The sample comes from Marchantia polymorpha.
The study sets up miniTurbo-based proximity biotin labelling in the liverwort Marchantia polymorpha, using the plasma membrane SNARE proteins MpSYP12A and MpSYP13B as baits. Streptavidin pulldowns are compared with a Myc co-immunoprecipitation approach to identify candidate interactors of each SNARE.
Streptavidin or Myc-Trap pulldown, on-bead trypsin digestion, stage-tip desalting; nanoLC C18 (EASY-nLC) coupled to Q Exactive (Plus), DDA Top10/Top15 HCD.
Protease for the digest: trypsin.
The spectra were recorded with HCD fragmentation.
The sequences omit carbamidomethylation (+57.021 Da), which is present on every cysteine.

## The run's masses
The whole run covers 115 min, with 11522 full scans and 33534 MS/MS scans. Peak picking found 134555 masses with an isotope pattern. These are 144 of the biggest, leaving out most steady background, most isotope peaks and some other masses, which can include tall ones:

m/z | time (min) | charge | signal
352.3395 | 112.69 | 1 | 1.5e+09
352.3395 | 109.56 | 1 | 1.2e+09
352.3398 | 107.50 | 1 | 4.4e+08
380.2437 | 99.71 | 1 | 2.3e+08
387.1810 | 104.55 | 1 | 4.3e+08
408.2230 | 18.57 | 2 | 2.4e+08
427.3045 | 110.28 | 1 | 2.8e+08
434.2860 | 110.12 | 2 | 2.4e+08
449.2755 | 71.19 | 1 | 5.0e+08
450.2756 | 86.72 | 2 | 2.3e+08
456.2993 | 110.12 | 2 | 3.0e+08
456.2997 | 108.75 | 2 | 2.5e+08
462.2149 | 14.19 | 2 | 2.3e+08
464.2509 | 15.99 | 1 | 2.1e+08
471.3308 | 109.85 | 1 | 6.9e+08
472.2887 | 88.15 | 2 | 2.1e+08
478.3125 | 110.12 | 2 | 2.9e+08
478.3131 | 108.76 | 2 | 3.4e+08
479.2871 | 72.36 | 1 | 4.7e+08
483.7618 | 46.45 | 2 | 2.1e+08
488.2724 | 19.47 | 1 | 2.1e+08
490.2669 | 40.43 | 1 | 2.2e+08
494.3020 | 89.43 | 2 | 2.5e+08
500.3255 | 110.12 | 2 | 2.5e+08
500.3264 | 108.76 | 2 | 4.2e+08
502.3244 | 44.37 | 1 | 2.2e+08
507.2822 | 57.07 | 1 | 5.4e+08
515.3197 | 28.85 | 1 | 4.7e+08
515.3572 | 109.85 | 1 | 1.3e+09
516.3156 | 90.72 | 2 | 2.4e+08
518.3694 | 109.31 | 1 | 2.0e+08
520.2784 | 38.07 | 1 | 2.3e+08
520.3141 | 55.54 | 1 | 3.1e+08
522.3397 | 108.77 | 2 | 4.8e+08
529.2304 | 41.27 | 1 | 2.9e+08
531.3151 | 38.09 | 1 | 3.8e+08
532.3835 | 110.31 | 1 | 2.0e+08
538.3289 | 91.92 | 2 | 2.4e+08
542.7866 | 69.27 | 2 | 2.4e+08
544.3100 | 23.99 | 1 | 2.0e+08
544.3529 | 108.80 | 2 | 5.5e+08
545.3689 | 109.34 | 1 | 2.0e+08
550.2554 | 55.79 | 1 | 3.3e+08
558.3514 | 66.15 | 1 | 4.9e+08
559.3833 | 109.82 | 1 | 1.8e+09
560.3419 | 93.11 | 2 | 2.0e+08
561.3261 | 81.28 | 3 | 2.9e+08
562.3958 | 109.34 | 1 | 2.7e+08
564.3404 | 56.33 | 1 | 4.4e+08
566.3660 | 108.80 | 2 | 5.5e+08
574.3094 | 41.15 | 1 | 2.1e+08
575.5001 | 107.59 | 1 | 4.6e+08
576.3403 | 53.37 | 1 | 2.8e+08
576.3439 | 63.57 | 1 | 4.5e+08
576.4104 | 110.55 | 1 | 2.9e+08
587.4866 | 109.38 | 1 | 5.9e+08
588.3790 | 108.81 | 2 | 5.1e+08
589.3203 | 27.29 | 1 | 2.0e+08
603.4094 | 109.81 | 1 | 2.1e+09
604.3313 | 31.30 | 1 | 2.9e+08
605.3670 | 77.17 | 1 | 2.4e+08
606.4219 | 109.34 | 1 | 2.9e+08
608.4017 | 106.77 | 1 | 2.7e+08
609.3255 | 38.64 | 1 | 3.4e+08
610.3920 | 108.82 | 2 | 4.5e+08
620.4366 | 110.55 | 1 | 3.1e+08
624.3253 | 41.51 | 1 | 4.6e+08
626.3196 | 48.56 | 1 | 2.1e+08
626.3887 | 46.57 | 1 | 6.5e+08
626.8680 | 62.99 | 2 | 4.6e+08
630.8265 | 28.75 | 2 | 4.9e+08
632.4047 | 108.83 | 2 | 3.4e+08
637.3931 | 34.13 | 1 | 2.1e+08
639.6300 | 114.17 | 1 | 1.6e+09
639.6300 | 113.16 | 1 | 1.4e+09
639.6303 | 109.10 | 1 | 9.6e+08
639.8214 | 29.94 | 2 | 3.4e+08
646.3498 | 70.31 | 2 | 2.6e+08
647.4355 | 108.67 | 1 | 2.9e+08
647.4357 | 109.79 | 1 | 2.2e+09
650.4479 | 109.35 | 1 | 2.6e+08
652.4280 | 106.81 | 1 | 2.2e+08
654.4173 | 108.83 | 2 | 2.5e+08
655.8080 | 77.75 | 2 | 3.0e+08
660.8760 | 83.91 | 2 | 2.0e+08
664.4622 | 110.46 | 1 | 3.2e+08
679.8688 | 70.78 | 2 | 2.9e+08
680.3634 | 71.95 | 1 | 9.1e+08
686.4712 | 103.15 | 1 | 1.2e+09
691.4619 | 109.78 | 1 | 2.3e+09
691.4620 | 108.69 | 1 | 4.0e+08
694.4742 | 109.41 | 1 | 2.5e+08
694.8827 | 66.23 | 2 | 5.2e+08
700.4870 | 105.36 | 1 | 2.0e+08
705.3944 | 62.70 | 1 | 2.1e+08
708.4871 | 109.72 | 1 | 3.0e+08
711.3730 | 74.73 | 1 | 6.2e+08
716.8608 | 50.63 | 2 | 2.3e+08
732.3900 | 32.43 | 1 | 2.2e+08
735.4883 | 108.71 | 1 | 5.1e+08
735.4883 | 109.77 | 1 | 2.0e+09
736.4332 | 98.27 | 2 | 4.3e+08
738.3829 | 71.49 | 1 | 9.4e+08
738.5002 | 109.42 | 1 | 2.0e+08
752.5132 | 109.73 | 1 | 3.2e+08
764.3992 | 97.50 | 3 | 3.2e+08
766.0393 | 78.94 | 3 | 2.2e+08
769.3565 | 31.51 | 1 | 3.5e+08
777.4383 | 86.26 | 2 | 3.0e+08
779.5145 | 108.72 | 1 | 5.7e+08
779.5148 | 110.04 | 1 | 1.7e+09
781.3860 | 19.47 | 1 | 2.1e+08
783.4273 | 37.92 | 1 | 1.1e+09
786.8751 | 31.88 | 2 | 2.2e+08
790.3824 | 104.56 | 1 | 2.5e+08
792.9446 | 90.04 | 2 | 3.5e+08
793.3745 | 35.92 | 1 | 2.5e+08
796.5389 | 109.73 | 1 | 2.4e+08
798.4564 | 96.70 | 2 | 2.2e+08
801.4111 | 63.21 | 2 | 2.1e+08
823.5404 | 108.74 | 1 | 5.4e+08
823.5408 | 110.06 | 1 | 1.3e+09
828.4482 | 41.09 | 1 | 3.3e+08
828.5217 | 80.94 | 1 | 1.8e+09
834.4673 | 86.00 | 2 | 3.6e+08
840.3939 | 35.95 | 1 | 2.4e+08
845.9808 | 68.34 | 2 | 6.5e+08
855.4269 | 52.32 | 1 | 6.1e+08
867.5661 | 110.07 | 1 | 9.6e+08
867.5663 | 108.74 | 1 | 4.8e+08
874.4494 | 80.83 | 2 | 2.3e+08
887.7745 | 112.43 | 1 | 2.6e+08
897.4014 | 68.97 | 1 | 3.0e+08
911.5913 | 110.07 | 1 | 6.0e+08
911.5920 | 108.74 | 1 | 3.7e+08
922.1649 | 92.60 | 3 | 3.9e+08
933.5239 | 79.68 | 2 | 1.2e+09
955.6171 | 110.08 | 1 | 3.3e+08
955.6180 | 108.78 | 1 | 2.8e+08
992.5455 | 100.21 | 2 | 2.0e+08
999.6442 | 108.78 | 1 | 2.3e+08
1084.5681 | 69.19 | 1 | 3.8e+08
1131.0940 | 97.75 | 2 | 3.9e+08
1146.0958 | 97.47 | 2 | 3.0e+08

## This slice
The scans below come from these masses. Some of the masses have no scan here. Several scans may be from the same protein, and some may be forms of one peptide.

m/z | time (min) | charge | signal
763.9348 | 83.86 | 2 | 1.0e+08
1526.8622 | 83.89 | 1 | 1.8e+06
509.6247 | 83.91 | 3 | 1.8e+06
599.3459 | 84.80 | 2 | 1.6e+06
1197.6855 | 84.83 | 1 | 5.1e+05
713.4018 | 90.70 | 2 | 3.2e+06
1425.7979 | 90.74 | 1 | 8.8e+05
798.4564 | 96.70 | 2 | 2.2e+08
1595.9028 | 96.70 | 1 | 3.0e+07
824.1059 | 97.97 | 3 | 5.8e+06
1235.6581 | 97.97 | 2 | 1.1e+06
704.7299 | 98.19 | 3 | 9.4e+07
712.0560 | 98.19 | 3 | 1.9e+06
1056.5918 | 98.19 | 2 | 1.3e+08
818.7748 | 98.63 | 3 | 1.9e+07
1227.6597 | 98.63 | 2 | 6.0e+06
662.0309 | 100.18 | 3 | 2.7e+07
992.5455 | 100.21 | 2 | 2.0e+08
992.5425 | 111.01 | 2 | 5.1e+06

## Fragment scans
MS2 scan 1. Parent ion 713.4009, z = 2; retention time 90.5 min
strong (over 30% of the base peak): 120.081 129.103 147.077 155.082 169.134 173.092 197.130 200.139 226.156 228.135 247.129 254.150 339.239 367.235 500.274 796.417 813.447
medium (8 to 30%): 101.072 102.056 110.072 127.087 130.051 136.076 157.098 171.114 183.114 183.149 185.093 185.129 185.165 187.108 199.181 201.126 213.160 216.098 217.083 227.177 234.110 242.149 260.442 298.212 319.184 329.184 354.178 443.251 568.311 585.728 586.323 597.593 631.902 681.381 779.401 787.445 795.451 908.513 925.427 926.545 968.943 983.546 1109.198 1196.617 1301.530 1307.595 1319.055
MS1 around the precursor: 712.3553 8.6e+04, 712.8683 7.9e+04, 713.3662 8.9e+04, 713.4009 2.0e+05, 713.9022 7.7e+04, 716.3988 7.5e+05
Explained peaks: 101.072: imm(Q); 200.139: a2; 228.135: b2; 247.129: y2; 254.150: internal-GPV; 329.184: internal-TQV; 354.178: b4-H2O; 367.235: internal-VIGP; 443.251: y4; 500.274: y5; 568.311: b6-H2O; 586.323: b6; 796.417: b8-NH3; 813.447: b8; 908.513: b9-H2O; 926.545: b9; 983.546: b10
ID: NIGSITQVIGPVLD (prob. 0.90)
Source protein: ATP synthase subunit beta, chloroplastic (atpB, P06284)

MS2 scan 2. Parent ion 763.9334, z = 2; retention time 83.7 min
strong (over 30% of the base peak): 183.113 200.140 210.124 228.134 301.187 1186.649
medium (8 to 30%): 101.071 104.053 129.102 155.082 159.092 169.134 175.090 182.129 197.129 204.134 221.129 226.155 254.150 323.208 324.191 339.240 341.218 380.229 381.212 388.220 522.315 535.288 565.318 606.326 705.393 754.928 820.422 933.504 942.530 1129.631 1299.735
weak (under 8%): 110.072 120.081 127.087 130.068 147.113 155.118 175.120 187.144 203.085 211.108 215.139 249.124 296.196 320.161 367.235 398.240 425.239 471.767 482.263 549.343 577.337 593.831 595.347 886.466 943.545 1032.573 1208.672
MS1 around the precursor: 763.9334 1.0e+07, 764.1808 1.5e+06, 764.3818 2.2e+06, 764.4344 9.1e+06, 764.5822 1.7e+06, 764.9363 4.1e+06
Explained peaks: 101.071: a1; 120.081: imm(F); 127.087: internal-GP-CO; 129.102: y1-H2O; 147.113: y1; 155.082: internal-GP; 169.134: internal-PV-CO; 197.129: internal-PV; 200.140: a2; 204.134: y2; 210.124: b2-H2O; 211.108: b2-NH3; 228.134: b2; 254.150: internal-GPV; 301.187: y3; 323.208: b3-H2O; 324.191: b3-NH3; 341.218: b3; 367.235: internal-VIGP; 380.229: b4-H2O; 381.212: b4-NH3; 388.220: y4; 398.240: b4; 425.239: internal-PVLD; 535.288: y5; 565.318: y11²⁺; 577.337: b6-NH3; 593.831: y12²⁺; 595.347: internal-PVLDVA; 606.326: y6; 705.393: y7; 754.928: p-H2O²⁺; 820.422: y8; 933.504: y9; 1032.573: y10; 1129.631: y11; 1186.649: y12; 1208.672: b12-H2O; 1299.735: y13
ID: QVIGPVLDVAFSPGK (prob. 0.99)
Source protein: ATP synthase subunit beta, chloroplastic (atpB, P06284)

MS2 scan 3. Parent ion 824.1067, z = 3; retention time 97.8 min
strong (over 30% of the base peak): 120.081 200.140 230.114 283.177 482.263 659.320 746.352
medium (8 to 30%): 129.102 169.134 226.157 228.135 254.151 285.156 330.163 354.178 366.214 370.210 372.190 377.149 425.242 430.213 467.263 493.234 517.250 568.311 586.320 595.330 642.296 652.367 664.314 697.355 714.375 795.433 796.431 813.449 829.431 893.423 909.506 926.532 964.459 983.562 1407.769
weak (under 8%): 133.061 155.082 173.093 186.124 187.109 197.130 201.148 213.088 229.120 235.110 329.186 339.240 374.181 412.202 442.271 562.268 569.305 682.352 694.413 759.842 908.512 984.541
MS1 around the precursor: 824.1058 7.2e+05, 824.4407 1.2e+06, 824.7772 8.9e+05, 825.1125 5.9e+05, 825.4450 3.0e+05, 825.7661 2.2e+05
Against scan 1, the neutral mass is about 1044.51 Da heavier. The peaks in common include that scan's b2, b6, b8, b9 and b10.
Explained peaks: 120.081: imm(F); 133.061: y1; 155.082: internal-GP; 169.134: internal-PV-CO; 186.124: internal-GK; 197.130: internal-PV; 200.140: a2; 213.088: y2-NH3; 228.135: b2; 229.120: internal-LD; 230.114: y2; 235.110: internal-FS; 254.151: internal-GPV; 283.177: internal-PGK; 285.156: b3; 330.163: y6²⁺; 354.178: b4-H2O; 370.210: internal-SPGK; 372.190: b4; 377.149: y3; 425.242: internal-PVLD; 430.213: internal-PGKM(ox); 442.271: internal-ITQV; 467.263: b5-H2O; 562.268: y5; 568.311: b6-H2O; 586.320: b6; 642.296: y6-NH3; 659.320: y6; 682.352: y7-CH4SO; 697.355: b7-NH3; 714.375: b7; 746.352: y7; 795.433: b8-H2O; 813.449: b8; 829.431: y16²⁺; 893.423: y8; 909.506: b9-NH3; 926.532: b9; 964.459: y9; 983.562: b10
ID: NIGSITQVIGPVLDVAFSPGKM(ox)PN (prob. 0.99)
Source protein: ATP synthase subunit beta, chloroplastic (atpB, P06284)

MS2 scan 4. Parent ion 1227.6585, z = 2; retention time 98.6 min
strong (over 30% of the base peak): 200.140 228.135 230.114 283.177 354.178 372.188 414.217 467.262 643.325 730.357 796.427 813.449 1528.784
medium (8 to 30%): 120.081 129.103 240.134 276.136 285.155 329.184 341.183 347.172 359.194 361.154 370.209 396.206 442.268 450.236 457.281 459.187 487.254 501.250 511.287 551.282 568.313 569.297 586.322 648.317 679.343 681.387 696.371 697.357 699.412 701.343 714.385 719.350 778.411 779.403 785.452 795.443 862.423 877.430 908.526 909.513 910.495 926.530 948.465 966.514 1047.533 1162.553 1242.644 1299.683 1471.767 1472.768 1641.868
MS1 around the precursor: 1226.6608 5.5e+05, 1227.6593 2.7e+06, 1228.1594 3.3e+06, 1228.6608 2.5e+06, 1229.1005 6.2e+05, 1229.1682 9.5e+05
Against scan 3, this peptide measures about 16.00 Da lighter. Recurring here: that scan's b2, b3, b4, b6, b7, b8, b9 and y2. Shifted by that mass: that scan's y3 to 361.154, y6 to 643.325, y7 to 730.357, y8 to 877.430, y9 to 948.465.
Explained peaks: 120.081: imm(F); 200.140: a2; 228.135: b2; 230.114: y2; 283.177: internal-PGK; 285.155: b3; 329.184: internal-TQV; 354.178: b4-H2O; 359.194: internal-GSIT; 361.154: y3; 370.209: internal-SPGK; 372.188: b4; 414.217: internal-PGKM; 442.268: internal-ITQV; 467.262: b5-H2O; 568.313: b6-H2O; 569.297: b6-NH3; 586.322: b6; 643.325: y6; 679.343: y13-NH3²⁺; 696.371: b7-H2O; 697.357: b7-NH3; 714.385: b7; 730.357: y7; 785.452: a8; 795.443: b8-H2O; 796.427: b8-NH3; 813.449: b8; 877.430: y8; 908.526: b9-H2O; 909.513: b9-NH3; 926.530: b9; 948.465: y9; 1047.533: y10; 1162.553: y11; 1471.767: y14; 1472.768: y14 13C; 1528.784: y15; 1641.868: y16
ID: NIGSITQVIGPVLDVAFSPGKMPN (prob. 0.99)
Source protein: ATP synthase subunit beta, chloroplastic (atpB, P06284)

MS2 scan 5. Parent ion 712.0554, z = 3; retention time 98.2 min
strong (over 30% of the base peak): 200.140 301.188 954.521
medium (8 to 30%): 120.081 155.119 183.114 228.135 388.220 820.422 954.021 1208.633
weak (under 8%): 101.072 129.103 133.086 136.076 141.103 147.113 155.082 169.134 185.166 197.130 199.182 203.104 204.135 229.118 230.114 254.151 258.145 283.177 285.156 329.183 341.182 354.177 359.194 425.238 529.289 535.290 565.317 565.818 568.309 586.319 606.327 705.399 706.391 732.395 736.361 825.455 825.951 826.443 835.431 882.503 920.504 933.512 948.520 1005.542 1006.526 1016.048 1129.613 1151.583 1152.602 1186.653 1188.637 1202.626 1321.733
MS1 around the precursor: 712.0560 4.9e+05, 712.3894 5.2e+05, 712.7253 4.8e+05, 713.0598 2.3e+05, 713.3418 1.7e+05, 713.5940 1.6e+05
Explained peaks: none
ID: no reliable match

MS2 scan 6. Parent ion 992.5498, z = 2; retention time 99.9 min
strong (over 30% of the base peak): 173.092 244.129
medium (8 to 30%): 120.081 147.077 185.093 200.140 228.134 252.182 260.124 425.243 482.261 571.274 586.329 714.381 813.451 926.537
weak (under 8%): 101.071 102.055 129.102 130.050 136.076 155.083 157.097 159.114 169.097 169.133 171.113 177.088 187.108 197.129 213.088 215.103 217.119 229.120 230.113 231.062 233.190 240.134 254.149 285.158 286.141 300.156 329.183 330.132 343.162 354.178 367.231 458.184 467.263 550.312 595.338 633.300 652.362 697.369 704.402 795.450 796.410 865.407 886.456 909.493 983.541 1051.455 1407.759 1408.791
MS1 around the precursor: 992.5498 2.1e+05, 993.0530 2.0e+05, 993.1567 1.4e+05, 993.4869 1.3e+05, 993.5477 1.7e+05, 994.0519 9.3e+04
Compared with scan 4, this peptide measures about 470.22 Da lighter. Shared peaks include scan 4's b2, b3, b6, b7, b8 and b9.
Explained peaks: 101.071: imm(Q); 120.081: imm(F); 155.083: y2-H2O; 157.097: internal-SP-CO; 169.133: internal-PV-CO; 171.113: internal-IG; 173.092: y2; 185.093: internal-SP; 187.108: internal-DV-CO; 197.129: internal-PV; 200.140: a2; 215.103: internal-DV; 228.134: b2; 229.120: internal-LD; 230.113: internal-TQ; 254.149: internal-GPV; 260.124: y3; 285.158: b3; 286.141: internal-DVA; 329.183: internal-TQV; 354.178: b4-H2O; 425.243: internal-PVLD; 467.263: b5-H2O; 586.329: b6; 714.381: b7; 795.450: b8-H2O; 796.410: b8-NH3; 813.451: b8; 886.456: y9-H2O; 909.493: b9-NH3; 926.537: b9; 983.541: b10; 1407.759: b14
ID: NIGSITQVIGPVLDVAFSPG (prob. 0.90)
Source protein: ATP synthase subunit beta, chloroplastic (atpB, P06284)

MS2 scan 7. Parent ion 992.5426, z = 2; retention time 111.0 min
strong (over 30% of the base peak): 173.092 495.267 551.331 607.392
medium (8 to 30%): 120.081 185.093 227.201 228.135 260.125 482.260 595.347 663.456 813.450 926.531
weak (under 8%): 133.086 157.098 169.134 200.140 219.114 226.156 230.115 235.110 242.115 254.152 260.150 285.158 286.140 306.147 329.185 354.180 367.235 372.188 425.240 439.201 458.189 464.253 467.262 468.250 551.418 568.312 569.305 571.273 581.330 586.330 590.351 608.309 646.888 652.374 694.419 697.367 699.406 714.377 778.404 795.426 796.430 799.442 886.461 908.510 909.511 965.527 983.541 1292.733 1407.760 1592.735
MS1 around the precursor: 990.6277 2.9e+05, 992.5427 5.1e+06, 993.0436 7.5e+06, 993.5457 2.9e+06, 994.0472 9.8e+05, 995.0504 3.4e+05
The same precursor as scan 6, but 11 min later. Shared peaks include that scan's b6, b7, b8, b9, b10, b14, y2 and y3.
Explained peaks: 120.081: imm(F); 157.098: internal-SP-CO; 173.092: y2; 185.093: internal-SP; 200.140: a2; 219.114: internal-AF; 228.135: b2; 230.115: internal-TQ; 235.110: internal-FS; 242.115: y3-H2O; 254.152: internal-GPV; 260.125: y3; 285.158: b3; 286.140: internal-DVA; 306.147: internal-AFS; 329.185: internal-TQV; 354.180: b4-H2O; 367.235: internal-VIGP; 372.188: b4; 425.240: internal-PVLD; 467.262: b5-H2O; 468.250: b5-NH3; 568.312: b6-H2O; 586.330: b6; 595.347: internal-PVLDVA; 714.377: b7; 795.426: b8-H2O; 796.430: b8-NH3; 813.450: b8; 886.461: y9-H2O; 908.510: b9-H2O; 909.511: b9-NH3; 926.531: b9; 965.527: b10-H2O; 983.541: b10; 1407.760: b14
ID: NIGSITQVIGPVLDVAFSPG (prob. 0.99)
Source protein: ATP synthase subunit beta, chloroplastic (atpB, P06284)

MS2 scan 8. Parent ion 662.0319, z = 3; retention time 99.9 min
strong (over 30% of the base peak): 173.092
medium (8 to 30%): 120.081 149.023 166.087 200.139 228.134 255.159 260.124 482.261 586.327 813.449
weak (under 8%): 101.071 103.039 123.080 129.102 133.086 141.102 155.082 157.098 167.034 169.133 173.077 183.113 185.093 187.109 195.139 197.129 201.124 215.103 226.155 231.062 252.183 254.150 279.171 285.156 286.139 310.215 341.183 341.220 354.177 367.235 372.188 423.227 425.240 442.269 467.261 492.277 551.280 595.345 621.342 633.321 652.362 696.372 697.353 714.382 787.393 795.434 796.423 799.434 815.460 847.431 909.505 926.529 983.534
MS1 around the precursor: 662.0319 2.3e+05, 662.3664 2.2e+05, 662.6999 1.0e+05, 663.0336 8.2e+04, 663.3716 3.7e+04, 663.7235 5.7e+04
The same neutral mass as scan 7, at another charge, but 11 min earlier. The peaks in common include that scan's b3, b4, b6, b7, b8, b9, y2 and y3.
Explained peaks: 101.071: imm(Q); 120.081: imm(F); 155.082: y2-H2O; 157.098: internal-SP-CO; 169.133: internal-PV-CO; 173.092: y2; 183.113: internal-SI-H2O; 185.093: internal-SP; 187.109: internal-DV-CO; 197.129: internal-PV; 200.139: a2; 201.124: internal-SI; 215.103: internal-DV; 228.134: b2; 254.150: internal-GPV; 260.124: y3; 285.156: b3; 286.139: internal-DVA; 310.215: internal-PVL; 341.220: internal-QVI; 354.177: b4-H2O; 367.235: internal-VIGP; 372.188: b4; 425.240: internal-PVLD; 442.269: internal-ITQV; 467.261: b5-H2O; 586.327: b6; 595.345: internal-PVLDVA; 696.372: b7-H2O; 697.353: b7-NH3; 714.382: b7; 787.393: y8-H2O; 795.434: b8-H2O; 796.423: b8-NH3; 813.449: b8; 909.505: b9-NH3; 926.529: b9
ID: NIGSITQVIGPVLDVAFSPG (prob. 0.99)
Source protein: ATP synthase subunit beta, chloroplastic (atpB, P06284)

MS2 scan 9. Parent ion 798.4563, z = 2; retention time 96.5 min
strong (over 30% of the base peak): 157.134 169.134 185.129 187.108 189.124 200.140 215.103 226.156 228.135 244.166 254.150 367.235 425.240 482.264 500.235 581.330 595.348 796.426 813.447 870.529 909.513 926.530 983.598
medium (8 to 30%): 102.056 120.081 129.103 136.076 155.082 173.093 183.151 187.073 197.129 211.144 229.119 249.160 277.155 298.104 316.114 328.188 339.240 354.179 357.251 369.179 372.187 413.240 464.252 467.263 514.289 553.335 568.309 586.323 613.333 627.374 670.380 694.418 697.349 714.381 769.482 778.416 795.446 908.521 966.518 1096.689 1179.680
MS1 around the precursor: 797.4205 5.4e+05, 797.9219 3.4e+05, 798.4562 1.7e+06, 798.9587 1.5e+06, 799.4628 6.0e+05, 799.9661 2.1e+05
Relative to scan 1, the neutral mass is about 170.11 Da heavier. The peaks in common include that scan's b2, b6, b8 and b9. Moved by the same mass: that scan's y5 to 670.380 (y7 here).
Explained peaks: 189.124: y2; 200.140: a2; 228.135: b2; 254.150: internal-GPV; 328.188: internal-VLD; 354.179: b4-H2O; 367.235: internal-VIGP; 372.187: b4; 425.240: internal-PVLD; 467.263: b5-H2O; 568.309: b6-H2O; 586.323: b6; 595.348: y6-H2O; 670.380: y7; 697.349: b7-NH3; 714.381: b7; 795.446: b8-H2O; 796.426: b8-NH3; 813.447: b8; 908.521: b9-H2O; 909.513: b9-NH3; 926.530: b9; 966.518: b10-NH3; 1179.680: b12
ID: NIGSITQVIGPVLDVA (prob. 0.99)
Source protein: ATP synthase subunit beta, chloroplastic (atpB, P06284)

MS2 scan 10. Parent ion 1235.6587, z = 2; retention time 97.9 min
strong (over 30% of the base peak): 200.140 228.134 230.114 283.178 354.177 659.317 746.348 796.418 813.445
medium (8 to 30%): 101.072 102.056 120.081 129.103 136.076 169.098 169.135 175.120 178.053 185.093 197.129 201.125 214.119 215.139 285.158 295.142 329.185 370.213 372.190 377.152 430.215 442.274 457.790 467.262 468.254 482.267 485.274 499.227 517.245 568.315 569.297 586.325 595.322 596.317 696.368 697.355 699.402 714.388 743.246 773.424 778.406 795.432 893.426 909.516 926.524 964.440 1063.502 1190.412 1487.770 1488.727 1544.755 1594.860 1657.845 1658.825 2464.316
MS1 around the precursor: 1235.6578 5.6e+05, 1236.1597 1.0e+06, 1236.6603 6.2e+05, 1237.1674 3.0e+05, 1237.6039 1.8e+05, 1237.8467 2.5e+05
Same neutral mass as scan 3, at another charge and at about the same time. The peaks in common include scan 3's b8, b9, y2, y3, y6, y7, y8 and y9.
Explained peaks: 101.072: imm(Q); 120.081: imm(F); 169.135: internal-PV-CO; 185.093: internal-SP; 197.129: internal-PV; 200.140: a2; 201.125: internal-SI; 215.139: internal-IT; 228.134: b2; 230.114: y2; 283.178: internal-PGK; 285.158: b3; 329.185: internal-TQV; 354.177: b4-H2O; 372.190: b4; 377.152: y3; 430.215: internal-PGKM(ox); 467.262: b5-H2O; 468.254: b5-NH3; 485.274: b5; 568.315: b6-H2O; 569.297: b6-NH3; 586.325: b6; 595.322: y6-CH4SO; 659.317: y6; 696.368: b7-H2O; 697.355: b7-NH3; 714.388: b7; 746.348: y7; 795.432: b8-H2O; 796.418: b8-NH3; 813.445: b8; 893.426: y8; 909.516: b9-NH3; 926.524: b9; 964.440: y9; 1487.770: y14; 1544.755: y15; 1657.845: y16
ID: NIGSITQVIGPVLDVAFSPGKM(ox)PN (prob. 0.99)
Source protein: ATP synthase subunit beta, chloroplastic (atpB, P06284)

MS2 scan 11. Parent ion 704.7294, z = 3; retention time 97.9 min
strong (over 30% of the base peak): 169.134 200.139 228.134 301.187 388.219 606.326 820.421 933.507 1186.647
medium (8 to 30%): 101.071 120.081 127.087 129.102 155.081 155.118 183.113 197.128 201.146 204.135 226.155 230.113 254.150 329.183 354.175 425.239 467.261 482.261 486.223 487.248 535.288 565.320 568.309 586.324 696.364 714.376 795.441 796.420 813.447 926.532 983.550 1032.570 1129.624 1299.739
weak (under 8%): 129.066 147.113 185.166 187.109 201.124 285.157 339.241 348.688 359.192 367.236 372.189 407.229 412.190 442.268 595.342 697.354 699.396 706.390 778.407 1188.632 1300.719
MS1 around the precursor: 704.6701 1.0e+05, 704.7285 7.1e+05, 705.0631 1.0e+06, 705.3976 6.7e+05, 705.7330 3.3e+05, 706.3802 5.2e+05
Compared with scan 6, the neutral mass is about 128.08 Da heavier. Recurring here: that scan's b2, b3, b6, b7, b8, b9 and b10.
Explained peaks: 101.071: imm(Q); 120.081: imm(F); 127.087: internal-GP-CO; 129.102: y1-H2O; 147.113: y1; 155.081: internal-GP; 169.134: internal-PV-CO; 183.113: internal-SI-H2O; 187.109: y2-NH3; 197.128: internal-PV; 200.139: a2; 201.124: internal-SI; 204.135: y2; 228.134: b2; 230.113: internal-TQ; 254.150: internal-GPV; 285.157: b3; 301.187: y3; 329.183: internal-TQV; 354.175: b4-H2O; 359.192: internal-GSIT; 367.236: internal-VIGP; 372.189: b4; 388.219: y4; 425.239: internal-PVLD; 442.268: internal-ITQV; 467.261: y9²⁺; 535.288: y5; 565.320: y11²⁺; 568.309: b6-H2O; 586.324: b6; 595.342: internal-PVLDVA; 606.326: y6; 696.364: b7-H2O; 697.354: b7-NH3; 714.376: b7; 795.441: b8-H2O; 796.420: b8-NH3; 813.447: b8; 820.421: y8; 926.532: b9; 933.507: y9; 983.550: b10; 1032.570: y10; 1129.624: y11; 1186.647: y12; 1299.739: y13
ID: NIGSITQVIGPVLDVAFSPGK (prob. 0.99)
Source protein: ATP synthase subunit beta, chloroplastic (atpB, P06284)

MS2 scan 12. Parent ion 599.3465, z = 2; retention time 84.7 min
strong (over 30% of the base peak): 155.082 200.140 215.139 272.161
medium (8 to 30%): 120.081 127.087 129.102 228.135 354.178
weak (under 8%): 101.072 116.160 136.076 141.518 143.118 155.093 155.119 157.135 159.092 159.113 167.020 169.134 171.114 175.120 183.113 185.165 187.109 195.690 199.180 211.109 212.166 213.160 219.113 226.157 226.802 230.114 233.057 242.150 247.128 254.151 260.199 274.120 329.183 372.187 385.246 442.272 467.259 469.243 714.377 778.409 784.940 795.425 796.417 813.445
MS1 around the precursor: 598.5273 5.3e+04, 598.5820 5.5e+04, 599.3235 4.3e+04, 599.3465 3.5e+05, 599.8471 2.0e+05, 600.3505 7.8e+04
Compared with scan 1, the neutral mass is about 228.11 Da lighter. The peaks in common include that scan's b2 and b8. Shifted by that mass: scan 1's y4 to 215.139 (y2 here), y5 to 272.161 (y3 here).
Explained peaks: 101.072: imm(Q); 127.087: internal-GP-CO; 143.118: internal-IG-CO; 155.082: internal-GP; 171.114: internal-IG; 185.165: internal-VI-CO; 200.140: a2; 211.109: b2-NH3; 213.160: internal-VI; 215.139: y2; 228.135: b2; 230.114: internal-TQ; 254.151: y3-H2O; 272.161: y3; 329.183: internal-TQV; 354.178: b4-H2O; 372.187: b4; 385.246: y4; 467.259: b5-H2O; 714.377: b7; 795.425: b8-H2O; 796.417: b8-NH3; 813.445: b8
ID: NIGSITQVIGPV (prob. 0.99)
Source protein: ATP synthase subunit beta, chloroplastic (atpB, P06284)

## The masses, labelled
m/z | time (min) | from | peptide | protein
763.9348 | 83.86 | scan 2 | QVIGPVLDVAFSPGK | atpB
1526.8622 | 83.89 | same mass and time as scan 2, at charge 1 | QVIGPVLDVAFSPGK | atpB
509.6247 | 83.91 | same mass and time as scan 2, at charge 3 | QVIGPVLDVAFSPGK | atpB
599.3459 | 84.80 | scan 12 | NIGSITQVIGPV | atpB
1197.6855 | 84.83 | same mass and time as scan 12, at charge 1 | NIGSITQVIGPV | atpB
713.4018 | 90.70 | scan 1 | NIGSITQVIGPVLD | atpB
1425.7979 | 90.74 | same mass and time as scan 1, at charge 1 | NIGSITQVIGPVLD | atpB
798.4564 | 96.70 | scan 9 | NIGSITQVIGPVLDVA | atpB
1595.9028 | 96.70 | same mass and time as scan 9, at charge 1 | NIGSITQVIGPVLDVA | atpB
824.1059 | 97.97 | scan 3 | NIGSITQVIGPVLDVAFSPGKM(ox)PN | atpB
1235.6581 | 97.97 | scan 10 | NIGSITQVIGPVLDVAFSPGKM(ox)PN | atpB
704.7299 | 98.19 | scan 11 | NIGSITQVIGPVLDVAFSPGK | atpB
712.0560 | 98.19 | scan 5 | unlabelled | -
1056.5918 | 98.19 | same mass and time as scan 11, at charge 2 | NIGSITQVIGPVLDVAFSPGK | atpB
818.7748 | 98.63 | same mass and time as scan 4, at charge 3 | NIGSITQVIGPVLDVAFSPGKMPN | atpB
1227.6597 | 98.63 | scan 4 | NIGSITQVIGPVLDVAFSPGKMPN | atpB
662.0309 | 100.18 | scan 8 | NIGSITQVIGPVLDVAFSPG | atpB
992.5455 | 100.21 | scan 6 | NIGSITQVIGPVLDVAFSPG | atpB
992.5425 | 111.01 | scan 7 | NIGSITQVIGPVLDVAFSPG | atpB

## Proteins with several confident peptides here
- Scans 1, 2, 3, 4, 6, 7, 8, 9, 10, 11 and 12: 7 peptides of ATP synthase subunit beta, chloroplastic (atpB, P06284). These scans cover residues 17-40 of its 492 residues.